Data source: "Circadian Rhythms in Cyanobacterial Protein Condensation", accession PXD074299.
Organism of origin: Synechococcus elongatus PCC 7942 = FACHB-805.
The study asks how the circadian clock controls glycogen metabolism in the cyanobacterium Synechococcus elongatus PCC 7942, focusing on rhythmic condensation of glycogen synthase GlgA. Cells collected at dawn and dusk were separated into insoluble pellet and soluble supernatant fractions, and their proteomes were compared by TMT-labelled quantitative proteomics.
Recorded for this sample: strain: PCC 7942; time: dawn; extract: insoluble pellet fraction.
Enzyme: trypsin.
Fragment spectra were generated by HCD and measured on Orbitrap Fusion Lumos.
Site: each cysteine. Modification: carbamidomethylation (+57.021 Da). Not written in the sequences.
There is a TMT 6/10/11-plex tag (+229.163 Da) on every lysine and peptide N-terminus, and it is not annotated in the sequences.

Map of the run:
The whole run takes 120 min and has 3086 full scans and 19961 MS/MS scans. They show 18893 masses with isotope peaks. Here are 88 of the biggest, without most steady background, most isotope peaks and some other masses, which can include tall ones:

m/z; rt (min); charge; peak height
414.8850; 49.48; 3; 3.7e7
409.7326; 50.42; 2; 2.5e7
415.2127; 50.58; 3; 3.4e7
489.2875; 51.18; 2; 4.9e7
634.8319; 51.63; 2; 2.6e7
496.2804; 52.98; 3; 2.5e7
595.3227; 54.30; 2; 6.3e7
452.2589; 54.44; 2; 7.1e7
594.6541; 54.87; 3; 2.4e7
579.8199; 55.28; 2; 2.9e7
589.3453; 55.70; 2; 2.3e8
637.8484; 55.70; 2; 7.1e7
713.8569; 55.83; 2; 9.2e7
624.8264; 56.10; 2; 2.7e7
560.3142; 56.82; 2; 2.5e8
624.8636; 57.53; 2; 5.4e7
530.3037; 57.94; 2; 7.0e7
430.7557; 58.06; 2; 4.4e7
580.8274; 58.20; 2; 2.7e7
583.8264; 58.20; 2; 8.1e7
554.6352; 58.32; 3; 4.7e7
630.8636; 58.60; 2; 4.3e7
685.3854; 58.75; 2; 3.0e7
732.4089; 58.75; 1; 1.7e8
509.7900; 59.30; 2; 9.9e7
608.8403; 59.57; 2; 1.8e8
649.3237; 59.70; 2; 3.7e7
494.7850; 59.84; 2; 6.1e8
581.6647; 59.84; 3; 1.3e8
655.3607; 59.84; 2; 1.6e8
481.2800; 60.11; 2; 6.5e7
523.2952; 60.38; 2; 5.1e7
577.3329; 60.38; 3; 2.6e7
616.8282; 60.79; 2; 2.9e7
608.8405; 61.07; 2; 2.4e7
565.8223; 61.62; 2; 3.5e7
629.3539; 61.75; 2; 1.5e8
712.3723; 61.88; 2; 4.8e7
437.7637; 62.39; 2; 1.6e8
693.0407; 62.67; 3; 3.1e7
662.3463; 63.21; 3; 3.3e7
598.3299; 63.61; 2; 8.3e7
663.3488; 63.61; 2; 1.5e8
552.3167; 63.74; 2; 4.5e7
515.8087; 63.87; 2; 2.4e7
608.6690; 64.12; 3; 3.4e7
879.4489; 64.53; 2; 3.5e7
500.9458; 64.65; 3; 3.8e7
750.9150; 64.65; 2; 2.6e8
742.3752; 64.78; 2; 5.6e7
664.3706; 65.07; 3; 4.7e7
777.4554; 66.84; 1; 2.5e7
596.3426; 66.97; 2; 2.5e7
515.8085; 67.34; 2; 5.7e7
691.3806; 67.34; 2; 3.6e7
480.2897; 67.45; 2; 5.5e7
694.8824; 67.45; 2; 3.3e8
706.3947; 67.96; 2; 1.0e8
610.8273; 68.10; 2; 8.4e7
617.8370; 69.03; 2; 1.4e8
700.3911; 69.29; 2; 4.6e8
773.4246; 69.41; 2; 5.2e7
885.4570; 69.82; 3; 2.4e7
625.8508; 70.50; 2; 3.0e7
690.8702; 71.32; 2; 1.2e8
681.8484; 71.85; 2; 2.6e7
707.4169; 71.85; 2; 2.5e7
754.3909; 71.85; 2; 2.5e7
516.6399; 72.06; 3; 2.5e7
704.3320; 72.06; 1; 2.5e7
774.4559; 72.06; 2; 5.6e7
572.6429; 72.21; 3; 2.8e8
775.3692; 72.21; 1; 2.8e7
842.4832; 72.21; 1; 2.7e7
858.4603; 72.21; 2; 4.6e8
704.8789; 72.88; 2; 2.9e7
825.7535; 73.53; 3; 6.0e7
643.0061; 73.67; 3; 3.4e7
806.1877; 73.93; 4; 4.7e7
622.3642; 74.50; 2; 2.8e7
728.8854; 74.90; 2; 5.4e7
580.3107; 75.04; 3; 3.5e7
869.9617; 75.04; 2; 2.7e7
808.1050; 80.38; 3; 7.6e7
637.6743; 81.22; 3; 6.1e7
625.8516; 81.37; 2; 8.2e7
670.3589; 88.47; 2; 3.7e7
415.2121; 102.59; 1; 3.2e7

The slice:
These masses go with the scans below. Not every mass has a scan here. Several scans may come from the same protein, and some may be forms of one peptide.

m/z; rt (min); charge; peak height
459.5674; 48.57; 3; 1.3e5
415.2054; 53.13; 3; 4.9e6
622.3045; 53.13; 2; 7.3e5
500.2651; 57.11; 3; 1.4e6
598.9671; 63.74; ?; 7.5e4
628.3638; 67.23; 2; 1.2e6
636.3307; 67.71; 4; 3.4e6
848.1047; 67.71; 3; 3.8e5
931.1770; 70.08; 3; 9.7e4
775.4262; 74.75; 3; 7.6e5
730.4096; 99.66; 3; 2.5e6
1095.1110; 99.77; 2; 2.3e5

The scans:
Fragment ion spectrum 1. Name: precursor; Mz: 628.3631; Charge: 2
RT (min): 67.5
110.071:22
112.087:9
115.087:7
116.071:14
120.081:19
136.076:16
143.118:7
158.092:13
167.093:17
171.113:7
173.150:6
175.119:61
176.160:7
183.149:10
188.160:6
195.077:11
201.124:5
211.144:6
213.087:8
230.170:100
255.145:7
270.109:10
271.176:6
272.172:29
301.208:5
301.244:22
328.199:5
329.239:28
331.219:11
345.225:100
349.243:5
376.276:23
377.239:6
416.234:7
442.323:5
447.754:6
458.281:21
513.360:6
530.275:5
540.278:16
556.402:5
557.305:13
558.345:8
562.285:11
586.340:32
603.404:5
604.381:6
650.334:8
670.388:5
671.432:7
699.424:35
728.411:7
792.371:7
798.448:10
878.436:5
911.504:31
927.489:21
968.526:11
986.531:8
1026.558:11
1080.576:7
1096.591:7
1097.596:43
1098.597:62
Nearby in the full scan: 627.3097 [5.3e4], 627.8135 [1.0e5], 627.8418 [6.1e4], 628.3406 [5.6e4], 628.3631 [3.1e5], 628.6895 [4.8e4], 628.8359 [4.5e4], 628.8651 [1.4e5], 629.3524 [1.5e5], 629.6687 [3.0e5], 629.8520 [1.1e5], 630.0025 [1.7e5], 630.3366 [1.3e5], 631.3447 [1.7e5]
Identified fragments: 175.119 [y1], 345.225 [y3], 557.305 [y5], 670.388 [y6], 798.448 [y7], 927.489 [y8], 329.239 [b1], 458.281 [b2], 586.340 [b3], 699.424 [b4], 911.504 [b6], 968.526 [b7], 158.092 [y1-17], 271.176 [y2-17], 328.199 [y3-17], 540.278 [y5-17], 301.244 [a1], 558.345 [a3], 671.432 [a4], 143.118 [GL-28 internal], 171.113 [GL internal], 183.149 [LP-28 internal], 211.144 [LP internal], 213.087 [PD internal], 270.109 [PDG internal], 112.087 [immonium R-17], 230.170 [cleaved tag]
Leading candidate: VEQLPDGLR
P(correct): 0.99
Protein: Rieske domain-containing protein (Synpcc7942_2035, Q31LK4)

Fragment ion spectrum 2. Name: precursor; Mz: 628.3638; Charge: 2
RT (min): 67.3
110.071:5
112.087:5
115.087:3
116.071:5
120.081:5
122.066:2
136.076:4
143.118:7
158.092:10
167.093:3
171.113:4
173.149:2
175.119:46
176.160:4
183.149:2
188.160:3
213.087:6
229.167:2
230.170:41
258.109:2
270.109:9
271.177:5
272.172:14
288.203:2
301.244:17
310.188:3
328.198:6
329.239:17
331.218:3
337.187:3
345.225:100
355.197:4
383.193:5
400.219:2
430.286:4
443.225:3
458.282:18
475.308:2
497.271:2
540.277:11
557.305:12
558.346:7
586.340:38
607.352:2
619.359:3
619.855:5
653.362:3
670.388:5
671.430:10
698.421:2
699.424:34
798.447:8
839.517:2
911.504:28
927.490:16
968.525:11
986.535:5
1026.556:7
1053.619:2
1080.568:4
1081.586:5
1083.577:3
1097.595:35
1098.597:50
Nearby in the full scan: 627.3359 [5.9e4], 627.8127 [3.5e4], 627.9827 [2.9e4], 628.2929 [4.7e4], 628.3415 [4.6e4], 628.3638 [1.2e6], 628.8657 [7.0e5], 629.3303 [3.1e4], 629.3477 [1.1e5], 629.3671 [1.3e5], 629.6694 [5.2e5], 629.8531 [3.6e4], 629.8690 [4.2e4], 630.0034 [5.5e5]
The same precursor as scan 1 and at about the same time. Recurring here: that scan's b6, b7, y1, y3, y5, y6, y7 and y8.
Identified fragments: 175.119 [y1], 288.203 [y2], 345.225 [y3], 557.305 [y5], 670.388 [y6], 798.447 [y7], 927.490 [y8], 329.239 [b1], 458.282 [b2], 586.340 [b3], 699.424 [b4], 911.504 [b6], 968.525 [b7], 158.092 [y1-17], 271.177 [y2-17], 328.198 [y3-17], 443.225 [y4-17], 540.277 [y5-17], 653.362 [y6-17], 301.244 [a1], 430.286 [a2], 558.346 [a3], 671.430 [a4], 619.359 [precursor-18^2+], 619.855 [precursor-17^2+], 143.118 [GL-28 internal], 171.113 [GL internal], 213.087 [PD internal], 258.109 [EQ internal], 270.109 [PDG internal], 383.193 [LPDG internal], 112.087 [immonium R-17], 230.170 [cleaved tag]
Leading candidate: VEQLPDGLR
P(correct): 0.99
Protein: Rieske domain-containing protein (Synpcc7942_2035, Q31LK4)

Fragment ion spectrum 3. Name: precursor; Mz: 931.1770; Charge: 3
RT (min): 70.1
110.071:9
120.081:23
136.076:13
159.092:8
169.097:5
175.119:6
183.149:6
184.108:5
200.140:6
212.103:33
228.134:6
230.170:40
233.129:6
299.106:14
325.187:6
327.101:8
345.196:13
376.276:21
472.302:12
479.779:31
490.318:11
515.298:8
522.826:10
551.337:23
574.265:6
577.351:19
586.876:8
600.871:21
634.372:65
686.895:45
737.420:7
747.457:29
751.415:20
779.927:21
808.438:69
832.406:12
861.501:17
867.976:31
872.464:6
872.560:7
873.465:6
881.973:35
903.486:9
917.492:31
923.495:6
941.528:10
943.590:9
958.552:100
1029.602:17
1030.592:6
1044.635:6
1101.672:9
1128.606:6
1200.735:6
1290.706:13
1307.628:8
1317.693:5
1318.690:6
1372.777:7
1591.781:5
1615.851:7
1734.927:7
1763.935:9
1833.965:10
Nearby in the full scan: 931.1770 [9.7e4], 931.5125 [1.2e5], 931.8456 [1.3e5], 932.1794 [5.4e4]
Identified fragments: 376.276 [y1], 490.318 [y2], 577.351 [y3], 634.372 [y4], 747.457 [y5], 861.501 [y6], 958.552 [y7], 479.779 [y7^2+], 515.298 [y8^2+], 1290.706 [y11], 1591.781 [y14], 345.196 [b1], 872.560 [b4], 943.590 [b5], 472.302 [b5^2+], 1044.635 [b6], 522.826 [b6^2+], 1101.672 [b7], 551.337 [b7^2+], 1200.735 [b8], 600.871 [b8^2+], 1372.777 [b10], 686.895 [b10^2+], 751.415 [b11^2+], 779.927 [b12^2+], 808.438 [b13^2+], 881.973 [b14^2+], 1833.965 [b15], 917.492 [b15^2+], 941.528 [y7-17], 873.465 [b14-17^2+], 169.097 [AP internal], 184.108 [PN-28 internal], 200.140 [NL-28 internal], 212.103 [PN internal], 228.134 [NL internal], 325.187 [PNL internal], 120.081 [immonium F], 230.170 [cleaved tag]
Leading candidate: DKGLATGVGDEGGFAPNLGSNK
P(correct): 0.99
Protein: Enolase (eno, Q31QJ8)

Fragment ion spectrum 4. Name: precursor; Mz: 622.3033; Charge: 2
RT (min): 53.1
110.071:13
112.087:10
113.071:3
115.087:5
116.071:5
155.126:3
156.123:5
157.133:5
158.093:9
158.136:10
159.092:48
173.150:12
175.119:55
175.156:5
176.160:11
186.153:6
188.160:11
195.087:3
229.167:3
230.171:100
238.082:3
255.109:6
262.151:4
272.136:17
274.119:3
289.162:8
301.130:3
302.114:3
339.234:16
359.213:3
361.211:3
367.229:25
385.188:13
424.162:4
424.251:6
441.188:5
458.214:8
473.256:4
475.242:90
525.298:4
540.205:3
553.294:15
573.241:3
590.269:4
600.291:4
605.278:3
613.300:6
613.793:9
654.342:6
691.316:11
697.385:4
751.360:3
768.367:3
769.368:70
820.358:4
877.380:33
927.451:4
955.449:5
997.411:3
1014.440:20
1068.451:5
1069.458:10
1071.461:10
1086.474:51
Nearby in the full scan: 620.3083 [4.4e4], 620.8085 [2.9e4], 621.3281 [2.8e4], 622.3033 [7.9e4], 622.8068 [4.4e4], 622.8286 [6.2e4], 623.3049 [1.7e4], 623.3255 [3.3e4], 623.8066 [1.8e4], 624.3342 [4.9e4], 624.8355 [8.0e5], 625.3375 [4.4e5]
Identified fragments: 175.119 [y1], 289.162 [y2], 475.242 [y3], 590.269 [y4], 691.316 [y5], 820.358 [y6], 877.380 [y7], 367.229 [b1], 424.251 [b2], 553.294 [b3], 654.342 [b4], 769.368 [b5], 385.188 [b5^2+], 955.449 [b6], 158.093 [y1-17], 272.136 [y2-17], 458.214 [y3-17], 573.241 [y4-17], 751.360 [b5-18], 339.234 [a1], 525.298 [a3], 927.451 [a6], 613.300 [precursor-18^2+], 613.793 [precursor-17^2+], 274.119 [DW-28 internal], 301.130 [WN internal], 302.114 [DW internal], 110.071 [immonium H], 112.087 [immonium R-17], 159.092 [immonium W], 230.171 [cleaved tag]
Leading candidate: HGETDWNR
P(correct): 0.99
Protein: Phosphoglycerate mutase (Synpcc7942_0485, Q31R02)

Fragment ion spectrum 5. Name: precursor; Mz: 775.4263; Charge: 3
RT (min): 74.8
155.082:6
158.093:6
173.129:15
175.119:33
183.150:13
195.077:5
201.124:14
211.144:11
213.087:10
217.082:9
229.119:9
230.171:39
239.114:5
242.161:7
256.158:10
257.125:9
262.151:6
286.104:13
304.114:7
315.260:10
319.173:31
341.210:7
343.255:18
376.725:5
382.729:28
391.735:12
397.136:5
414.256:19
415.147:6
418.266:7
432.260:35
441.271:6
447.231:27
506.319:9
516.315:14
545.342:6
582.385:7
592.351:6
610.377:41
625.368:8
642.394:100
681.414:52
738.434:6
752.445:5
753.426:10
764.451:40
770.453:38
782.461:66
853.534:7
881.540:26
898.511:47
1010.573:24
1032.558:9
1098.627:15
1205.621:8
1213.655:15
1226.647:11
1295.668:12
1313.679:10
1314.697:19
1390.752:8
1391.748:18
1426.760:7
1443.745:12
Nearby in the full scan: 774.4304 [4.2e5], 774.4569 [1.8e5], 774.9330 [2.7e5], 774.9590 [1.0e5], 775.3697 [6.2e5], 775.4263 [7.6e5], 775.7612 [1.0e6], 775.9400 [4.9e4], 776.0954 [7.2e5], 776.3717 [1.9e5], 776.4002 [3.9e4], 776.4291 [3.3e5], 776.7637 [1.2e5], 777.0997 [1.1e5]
Identified fragments: 175.119 [y1], 262.151 [y2], 319.173 [y3], 432.260 [y4], 545.342 [y5], 642.394 [y6], 770.453 [y7], 898.511 [y8], 1098.627 [y10], 1213.655 [y11], 1314.697 [y12], 1443.745 [y13], 414.256 [b2], 610.377 [b4], 681.414 [b5], 782.461 [b6], 1010.573 [b8], 1226.647 [b10], 1313.679 [b11], 1426.760 [b12], 158.093 [y1-17], 625.368 [y6-17], 752.445 [y7-18], 753.426 [y7-17], 376.725 [y7-18^2+], 764.451 [b6-18], 1295.668 [b11-18], 582.385 [a4], 173.129 [TV-28 internal], 183.150 [PI-28 internal], 201.124 [TV internal], 211.144 [PI internal], 217.082 [TD internal], 229.119 [VE internal], 257.125 [QQ internal], 286.104 [TDS-18 internal], 304.114 [TDS internal], 230.171 [cleaved tag]
Leading candidate: PSPVATVETDSLQQPILGSR
P(correct): 0.99
Protein: Photosystem I assembly protein Ycf4 (ycf4, Q31QI3)

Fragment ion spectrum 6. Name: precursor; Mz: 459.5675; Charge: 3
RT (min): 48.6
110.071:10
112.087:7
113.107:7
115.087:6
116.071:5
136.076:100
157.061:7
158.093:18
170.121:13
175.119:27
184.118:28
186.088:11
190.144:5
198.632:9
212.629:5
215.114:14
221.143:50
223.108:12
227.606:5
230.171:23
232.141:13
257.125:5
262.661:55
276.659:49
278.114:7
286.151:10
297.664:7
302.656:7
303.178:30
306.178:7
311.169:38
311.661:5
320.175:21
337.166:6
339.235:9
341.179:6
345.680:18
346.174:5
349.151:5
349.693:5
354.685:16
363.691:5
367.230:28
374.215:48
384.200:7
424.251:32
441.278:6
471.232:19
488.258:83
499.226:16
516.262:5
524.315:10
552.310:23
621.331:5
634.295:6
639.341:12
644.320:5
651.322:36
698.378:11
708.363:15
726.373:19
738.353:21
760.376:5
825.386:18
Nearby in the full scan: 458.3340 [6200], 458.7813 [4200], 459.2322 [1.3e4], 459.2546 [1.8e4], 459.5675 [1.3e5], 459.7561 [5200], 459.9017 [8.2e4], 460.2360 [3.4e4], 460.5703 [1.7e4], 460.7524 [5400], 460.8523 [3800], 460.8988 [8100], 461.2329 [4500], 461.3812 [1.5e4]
Identified fragments: 175.119 [y1], 232.141 [y2], 303.178 [y3], 374.215 [y4], 488.258 [y5], 651.322 [y6], 738.353 [y7], 825.386 [y8], 367.230 [b1], 184.118 [b1^2+], 424.251 [b2], 212.629 [b2^2+], 552.310 [b3], 276.659 [b3^2+], 639.341 [b4], 320.175 [b4^2+], 726.373 [b5], 363.691 [b5^2+], 158.093 [y1-17], 215.114 [y2-17], 286.151 [y3-17], 471.232 [y5-17], 634.295 [y6-17], 621.331 [b4-18], 311.169 [b4-18^2+], 311.661 [b4-17^2+], 708.363 [b5-18], 354.685 [b5-18^2+], 339.235 [a1], 524.315 [a3], 698.378 [a5], 186.088 [GQ internal], 257.125 [NAA internal], 278.114 [YN internal], 349.151 [YNA internal], 110.071 [immonium H], 112.087 [immonium R-17], 136.076 [immonium Y], 230.171 [cleaved tag]
Leading candidate: HGQSSYNAAGR
P(correct): 0.99
Protein: Phosphoglycerate mutase (Synpcc7942_0485, Q31R02)

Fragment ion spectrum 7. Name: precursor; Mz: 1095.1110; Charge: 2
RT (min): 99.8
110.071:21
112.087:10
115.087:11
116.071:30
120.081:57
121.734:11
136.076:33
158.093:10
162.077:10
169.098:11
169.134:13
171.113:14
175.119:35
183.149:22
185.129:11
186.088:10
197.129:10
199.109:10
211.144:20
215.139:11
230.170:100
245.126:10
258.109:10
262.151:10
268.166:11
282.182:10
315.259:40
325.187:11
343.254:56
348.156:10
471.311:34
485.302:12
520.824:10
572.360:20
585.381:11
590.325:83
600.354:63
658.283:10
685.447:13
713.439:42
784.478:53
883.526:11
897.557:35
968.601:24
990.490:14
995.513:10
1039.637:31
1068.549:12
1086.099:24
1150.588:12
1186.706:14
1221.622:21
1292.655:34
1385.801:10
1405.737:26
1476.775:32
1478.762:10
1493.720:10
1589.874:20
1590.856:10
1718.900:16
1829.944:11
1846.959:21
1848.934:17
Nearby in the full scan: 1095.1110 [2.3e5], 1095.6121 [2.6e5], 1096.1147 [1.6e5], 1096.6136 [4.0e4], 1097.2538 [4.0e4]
Identified fragments: 175.119 [y1], 262.151 [y2], 590.325 [y6], 1150.588 [y11], 1221.622 [y12], 1292.655 [y13], 1405.737 [y14], 1476.775 [y15], 1589.874 [y16], 1718.900 [y17], 1846.959 [y18], 343.254 [b1], 471.311 [b2], 600.354 [b3], 713.439 [b4], 784.478 [b5], 897.557 [b6], 968.601 [b7], 1039.637 [b8], 1186.706 [b9], 1385.801 [b11], 158.093 [y1-17], 245.126 [y2-17], 1829.944 [y18-17], 315.259 [a1], 572.360 [a3], 685.447 [a4], 1086.099 [precursor-18^2+], 171.113 [AV internal], 185.129 [LA internal], 258.109 [QE internal], 112.087 [immonium R-17], 120.081 [immonium F], 230.170 [cleaved tag], 1590.856 [y16 isotope]
Leading candidate: LQELAIAAFQAVDASGLSR
P(correct): 0.99
Protein: D-alanine--D-alanine ligase (ddl, Q31KL4)

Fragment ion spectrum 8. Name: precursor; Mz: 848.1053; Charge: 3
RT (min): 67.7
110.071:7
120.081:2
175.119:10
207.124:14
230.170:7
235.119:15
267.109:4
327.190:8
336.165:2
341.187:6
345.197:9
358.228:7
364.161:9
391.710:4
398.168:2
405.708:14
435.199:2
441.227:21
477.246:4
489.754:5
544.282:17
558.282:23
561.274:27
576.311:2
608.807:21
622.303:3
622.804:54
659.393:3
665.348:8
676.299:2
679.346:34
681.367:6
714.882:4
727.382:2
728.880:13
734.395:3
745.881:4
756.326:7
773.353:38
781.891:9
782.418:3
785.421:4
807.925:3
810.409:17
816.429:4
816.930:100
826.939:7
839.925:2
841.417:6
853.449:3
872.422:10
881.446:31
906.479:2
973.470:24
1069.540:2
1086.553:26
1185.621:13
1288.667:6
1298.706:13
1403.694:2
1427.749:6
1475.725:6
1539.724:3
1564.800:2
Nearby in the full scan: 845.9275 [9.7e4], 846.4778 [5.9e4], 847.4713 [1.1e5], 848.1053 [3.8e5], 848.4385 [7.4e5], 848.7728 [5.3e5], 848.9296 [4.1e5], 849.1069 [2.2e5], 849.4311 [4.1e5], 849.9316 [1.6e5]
Identified fragments: 175.119 [y1], 561.274 [y6], 676.299 [y7], 773.353 [y8], 872.422 [y9], 973.470 [y10], 1086.553 [y11], 1185.621 [y12], 1298.706 [y13], 1427.749 [y14], 1564.800 [y15], 358.228 [b1], 681.367 [b3], 341.187 [b3^2+], 810.409 [b4], 405.708 [b4^2+], 881.446 [b5], 441.227 [b5^2+], 489.754 [b6^2+], 558.282 [b7^2+], 622.804 [b8^2+], 679.346 [b9^2+], 728.880 [b10^2+], 785.421 [b11^2+], 756.326 [y8-17], 826.939 [b12-18^2+], 782.418 [a4], 853.449 [a5], 207.124 [PH-28 internal], 235.119 [PH internal], 267.109 [HE internal], 364.161 [PHE internal], 398.168 [PDGQ internal], 435.199 [HEAP internal], 477.246 [PHEL internal], 576.311 [PHELV internal], 110.071 [immonium H], 230.170 [cleaved tag]
Leading candidate: QWHEAPHELVLTVPDGQGGSR
P(correct): 0.99
Protein: Phosphoglycerate mutase (Synpcc7942_0485, Q31R02)

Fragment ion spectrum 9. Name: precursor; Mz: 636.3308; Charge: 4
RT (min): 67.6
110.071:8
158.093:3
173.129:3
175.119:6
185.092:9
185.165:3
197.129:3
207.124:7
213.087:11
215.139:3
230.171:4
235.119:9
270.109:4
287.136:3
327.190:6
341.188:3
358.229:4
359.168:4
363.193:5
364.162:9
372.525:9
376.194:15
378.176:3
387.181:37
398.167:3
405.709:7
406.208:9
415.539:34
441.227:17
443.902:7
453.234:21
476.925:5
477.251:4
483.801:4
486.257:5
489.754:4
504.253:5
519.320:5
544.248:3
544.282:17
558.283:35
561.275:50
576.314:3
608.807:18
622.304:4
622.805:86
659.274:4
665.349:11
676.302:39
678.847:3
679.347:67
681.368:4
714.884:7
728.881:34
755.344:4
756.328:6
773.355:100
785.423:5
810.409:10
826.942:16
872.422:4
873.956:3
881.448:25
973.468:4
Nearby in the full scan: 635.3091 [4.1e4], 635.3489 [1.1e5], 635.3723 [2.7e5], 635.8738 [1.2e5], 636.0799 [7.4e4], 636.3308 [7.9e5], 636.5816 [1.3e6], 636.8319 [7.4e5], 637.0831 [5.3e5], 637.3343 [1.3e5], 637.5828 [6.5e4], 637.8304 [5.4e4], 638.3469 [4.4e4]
The same neutral mass as scan 8, in a different charge state and at about the same time. Shared peaks include scan 8's b10^2+, b11^2+, y1, y6, y7, y8, y9 and y10.
Identified fragments: 175.119 [y1], 376.194 [y4], 504.253 [y5], 561.275 [y6], 676.302 [y7], 773.355 [y8], 387.181 [y8^2+], 872.422 [y9], 973.468 [y10], 358.229 [b1], 681.368 [b3], 341.188 [b3^2+], 810.409 [b4], 405.709 [b4^2+], 881.448 [b5], 441.227 [b5^2+], 489.754 [b6^2+], 558.283 [b7^2+], 372.525 [b7^3+], 622.805 [b8^2+], 415.539 [b8^3+], 679.347 [b9^2+], 453.234 [b9^3+], 728.881 [b10^2+], 486.257 [b10^3+], 785.423 [b11^2+], 158.093 [y1-17], 359.168 [y4-17], 544.248 [y6-17], 659.274 [y7-17], 755.344 [y8-18], 756.328 [y8-17], 378.176 [y8-18^2+], 826.942 [b12-18^2+], 185.092 [PD-28 internal], 197.129 [VP internal], 207.124 [PH-28 internal], 213.087 [PD internal], 215.139 [LT internal], 235.119 [PH internal], 270.109 [PDG internal], 364.162 [PHE internal], 398.167 [PDGQ internal], 477.251 [PHEL internal], 576.314 [PHELV internal], 110.071 [immonium H], 230.171 [cleaved tag]
Leading candidate: QWHEAPHELVLTVPDGQGGSR
P(correct): 0.99
Protein: Phosphoglycerate mutase (Synpcc7942_0485, Q31R02)

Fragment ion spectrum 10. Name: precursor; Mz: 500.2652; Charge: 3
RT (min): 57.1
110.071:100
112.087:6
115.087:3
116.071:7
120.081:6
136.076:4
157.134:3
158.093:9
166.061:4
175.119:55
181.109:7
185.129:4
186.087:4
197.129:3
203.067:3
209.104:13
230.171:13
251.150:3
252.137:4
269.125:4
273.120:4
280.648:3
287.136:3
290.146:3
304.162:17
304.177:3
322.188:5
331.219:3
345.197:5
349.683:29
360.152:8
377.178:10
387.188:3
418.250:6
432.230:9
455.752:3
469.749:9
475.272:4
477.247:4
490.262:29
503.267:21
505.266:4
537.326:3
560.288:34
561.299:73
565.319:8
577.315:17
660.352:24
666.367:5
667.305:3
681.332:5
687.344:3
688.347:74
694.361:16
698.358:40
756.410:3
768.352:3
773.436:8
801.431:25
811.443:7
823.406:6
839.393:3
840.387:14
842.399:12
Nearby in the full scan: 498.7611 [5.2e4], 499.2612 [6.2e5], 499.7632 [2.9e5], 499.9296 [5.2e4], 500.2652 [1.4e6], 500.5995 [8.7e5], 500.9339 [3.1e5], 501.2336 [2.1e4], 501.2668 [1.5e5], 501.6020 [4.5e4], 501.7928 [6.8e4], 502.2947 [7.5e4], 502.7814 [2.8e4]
Identified fragments: 175.119 [y1], 290.146 [y2], 377.178 [y3], 490.262 [y4], 561.299 [y5], 698.358 [y6], 349.683 [y6^2+], 811.443 [y7], 345.197 [b1], 432.230 [b2], 503.267 [b3], 560.288 [b4], 688.347 [b5], 801.431 [b6], 469.749 [b7^2+], 505.266 [b8^2+], 158.093 [y1-17], 273.120 [y2-17], 360.152 [y3-17], 681.332 [y6-17], 475.272 [a3], 660.352 [a5], 773.436 [a6], 157.134 [AL-28 internal], 181.109 [HA-28 internal], 185.129 [AL internal], 186.087 [GQ internal], 203.067 [SD internal], 209.104 [HA internal], 251.150 [IH internal], 322.188 [IHA internal], 387.188 [ALSD internal], 110.071 [immonium H], 112.087 [immonium R-17], 230.171 [cleaved tag]
Leading candidate: DSAGQIHALSDR
P(correct): 0.99
Protein: Rieske domain-containing protein (Synpcc7942_2035, Q31LK4)

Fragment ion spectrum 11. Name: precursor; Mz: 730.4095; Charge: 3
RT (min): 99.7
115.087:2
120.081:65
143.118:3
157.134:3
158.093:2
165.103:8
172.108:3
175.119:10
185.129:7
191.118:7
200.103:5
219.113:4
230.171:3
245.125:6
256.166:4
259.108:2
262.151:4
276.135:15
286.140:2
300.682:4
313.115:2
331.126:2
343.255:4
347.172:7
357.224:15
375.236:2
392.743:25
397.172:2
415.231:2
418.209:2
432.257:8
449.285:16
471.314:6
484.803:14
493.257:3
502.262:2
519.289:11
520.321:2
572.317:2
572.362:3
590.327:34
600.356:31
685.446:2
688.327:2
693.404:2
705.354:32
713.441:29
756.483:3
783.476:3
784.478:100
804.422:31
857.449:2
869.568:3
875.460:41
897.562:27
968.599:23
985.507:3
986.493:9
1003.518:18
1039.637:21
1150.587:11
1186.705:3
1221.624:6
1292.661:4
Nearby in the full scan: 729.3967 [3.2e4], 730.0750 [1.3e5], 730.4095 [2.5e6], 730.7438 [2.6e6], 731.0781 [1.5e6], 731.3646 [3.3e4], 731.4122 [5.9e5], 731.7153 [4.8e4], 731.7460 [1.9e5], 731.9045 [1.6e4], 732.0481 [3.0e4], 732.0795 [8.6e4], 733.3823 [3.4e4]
Same neutral mass as scan 7, at another charge and at about the same time. Shared peaks include that scan's b8, b9, y1, y2, y6, y11, y12 and y13.
Identified fragments: 175.119 [y1], 262.151 [y2], 375.236 [y3], 432.257 [y4], 519.289 [y5], 590.327 [y6], 705.354 [y7], 804.422 [y8], 875.460 [y9], 1003.518 [y10], 502.262 [y10^2+], 1150.587 [y11], 1221.624 [y12], 1292.661 [y13], 343.255 [b1], 471.314 [b2], 600.356 [b3], 713.441 [b4], 784.478 [b5], 897.562 [b6], 968.599 [b7], 1039.637 [b8], 1186.705 [b9], 158.093 [y1-17], 245.125 [y2-17], 357.224 [y3-18], 415.231 [y4-17], 572.317 [y6-18], 688.327 [y7-17], 857.449 [y9-18], 985.507 [y10-18], 986.493 [y10-17], 493.257 [y10-18^2+], 572.362 [a3], 685.446 [a4], 756.483 [a5], 869.568 [a6], 157.134 [LA-28 internal], 172.108 [QA-28 internal], 185.129 [LA internal], 191.118 [AF-28 internal], 200.103 [QA internal], 219.113 [AF internal], 256.166 [AIA internal], 276.135 [FQ internal], 286.140 [AVD internal], 331.126 [DASG internal], 347.172 [AFQ internal], 418.209 [AAFQ internal], 120.081 [immonium F], 230.171 [cleaved tag]
Leading candidate: LQELAIAAFQAVDASGLSR
P(correct): 0.99
Protein: D-alanine--D-alanine ligase (ddl, Q31KL4)

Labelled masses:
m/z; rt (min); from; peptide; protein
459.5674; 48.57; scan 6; HGQSSYNAAGR; Phosphoglycerate mutase (Q31R02)
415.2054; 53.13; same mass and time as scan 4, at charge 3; HGETDWNR; Phosphoglycerate mutase (Q31R02)
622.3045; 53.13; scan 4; HGETDWNR; Phosphoglycerate mutase (Q31R02)
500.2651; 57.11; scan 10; DSAGQIHALSDR; Rieske domain-containing protein (Q31LK4)
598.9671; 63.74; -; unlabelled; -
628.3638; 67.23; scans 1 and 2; VEQLPDGLR; Rieske domain-containing protein (Q31LK4)
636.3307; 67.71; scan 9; QWHEAPHELVLTVPDGQGGSR; Phosphoglycerate mutase (Q31R02)
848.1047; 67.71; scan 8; QWHEAPHELVLTVPDGQGGSR; Phosphoglycerate mutase (Q31R02)
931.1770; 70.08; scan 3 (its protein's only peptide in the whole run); DKGLATGVGDEGGFAPNLGSNK; eno (rests on one peptide)
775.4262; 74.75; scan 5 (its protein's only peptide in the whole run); PSPVATVETDSLQQPILGSR; ycf4 (rests on one peptide)
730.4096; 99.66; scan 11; LQELAIAAFQAVDASGLSR; ddl
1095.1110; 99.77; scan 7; LQELAIAAFQAVDASGLSR; ddl

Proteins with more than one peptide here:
- Scans 1, 2 and 10: 2 peptides of Rieske domain-containing protein (Synpcc7942_2035, Q31LK4). These scans cover residues 35-46 and 182-190 of its 345 residues.
- Scans 4, 6, 8 and 9: 3 peptides of Phosphoglycerate mutase (Synpcc7942_0485, Q31R02). These scans cover residues 10-20, 110-130 and 236-243 of its 445 residues.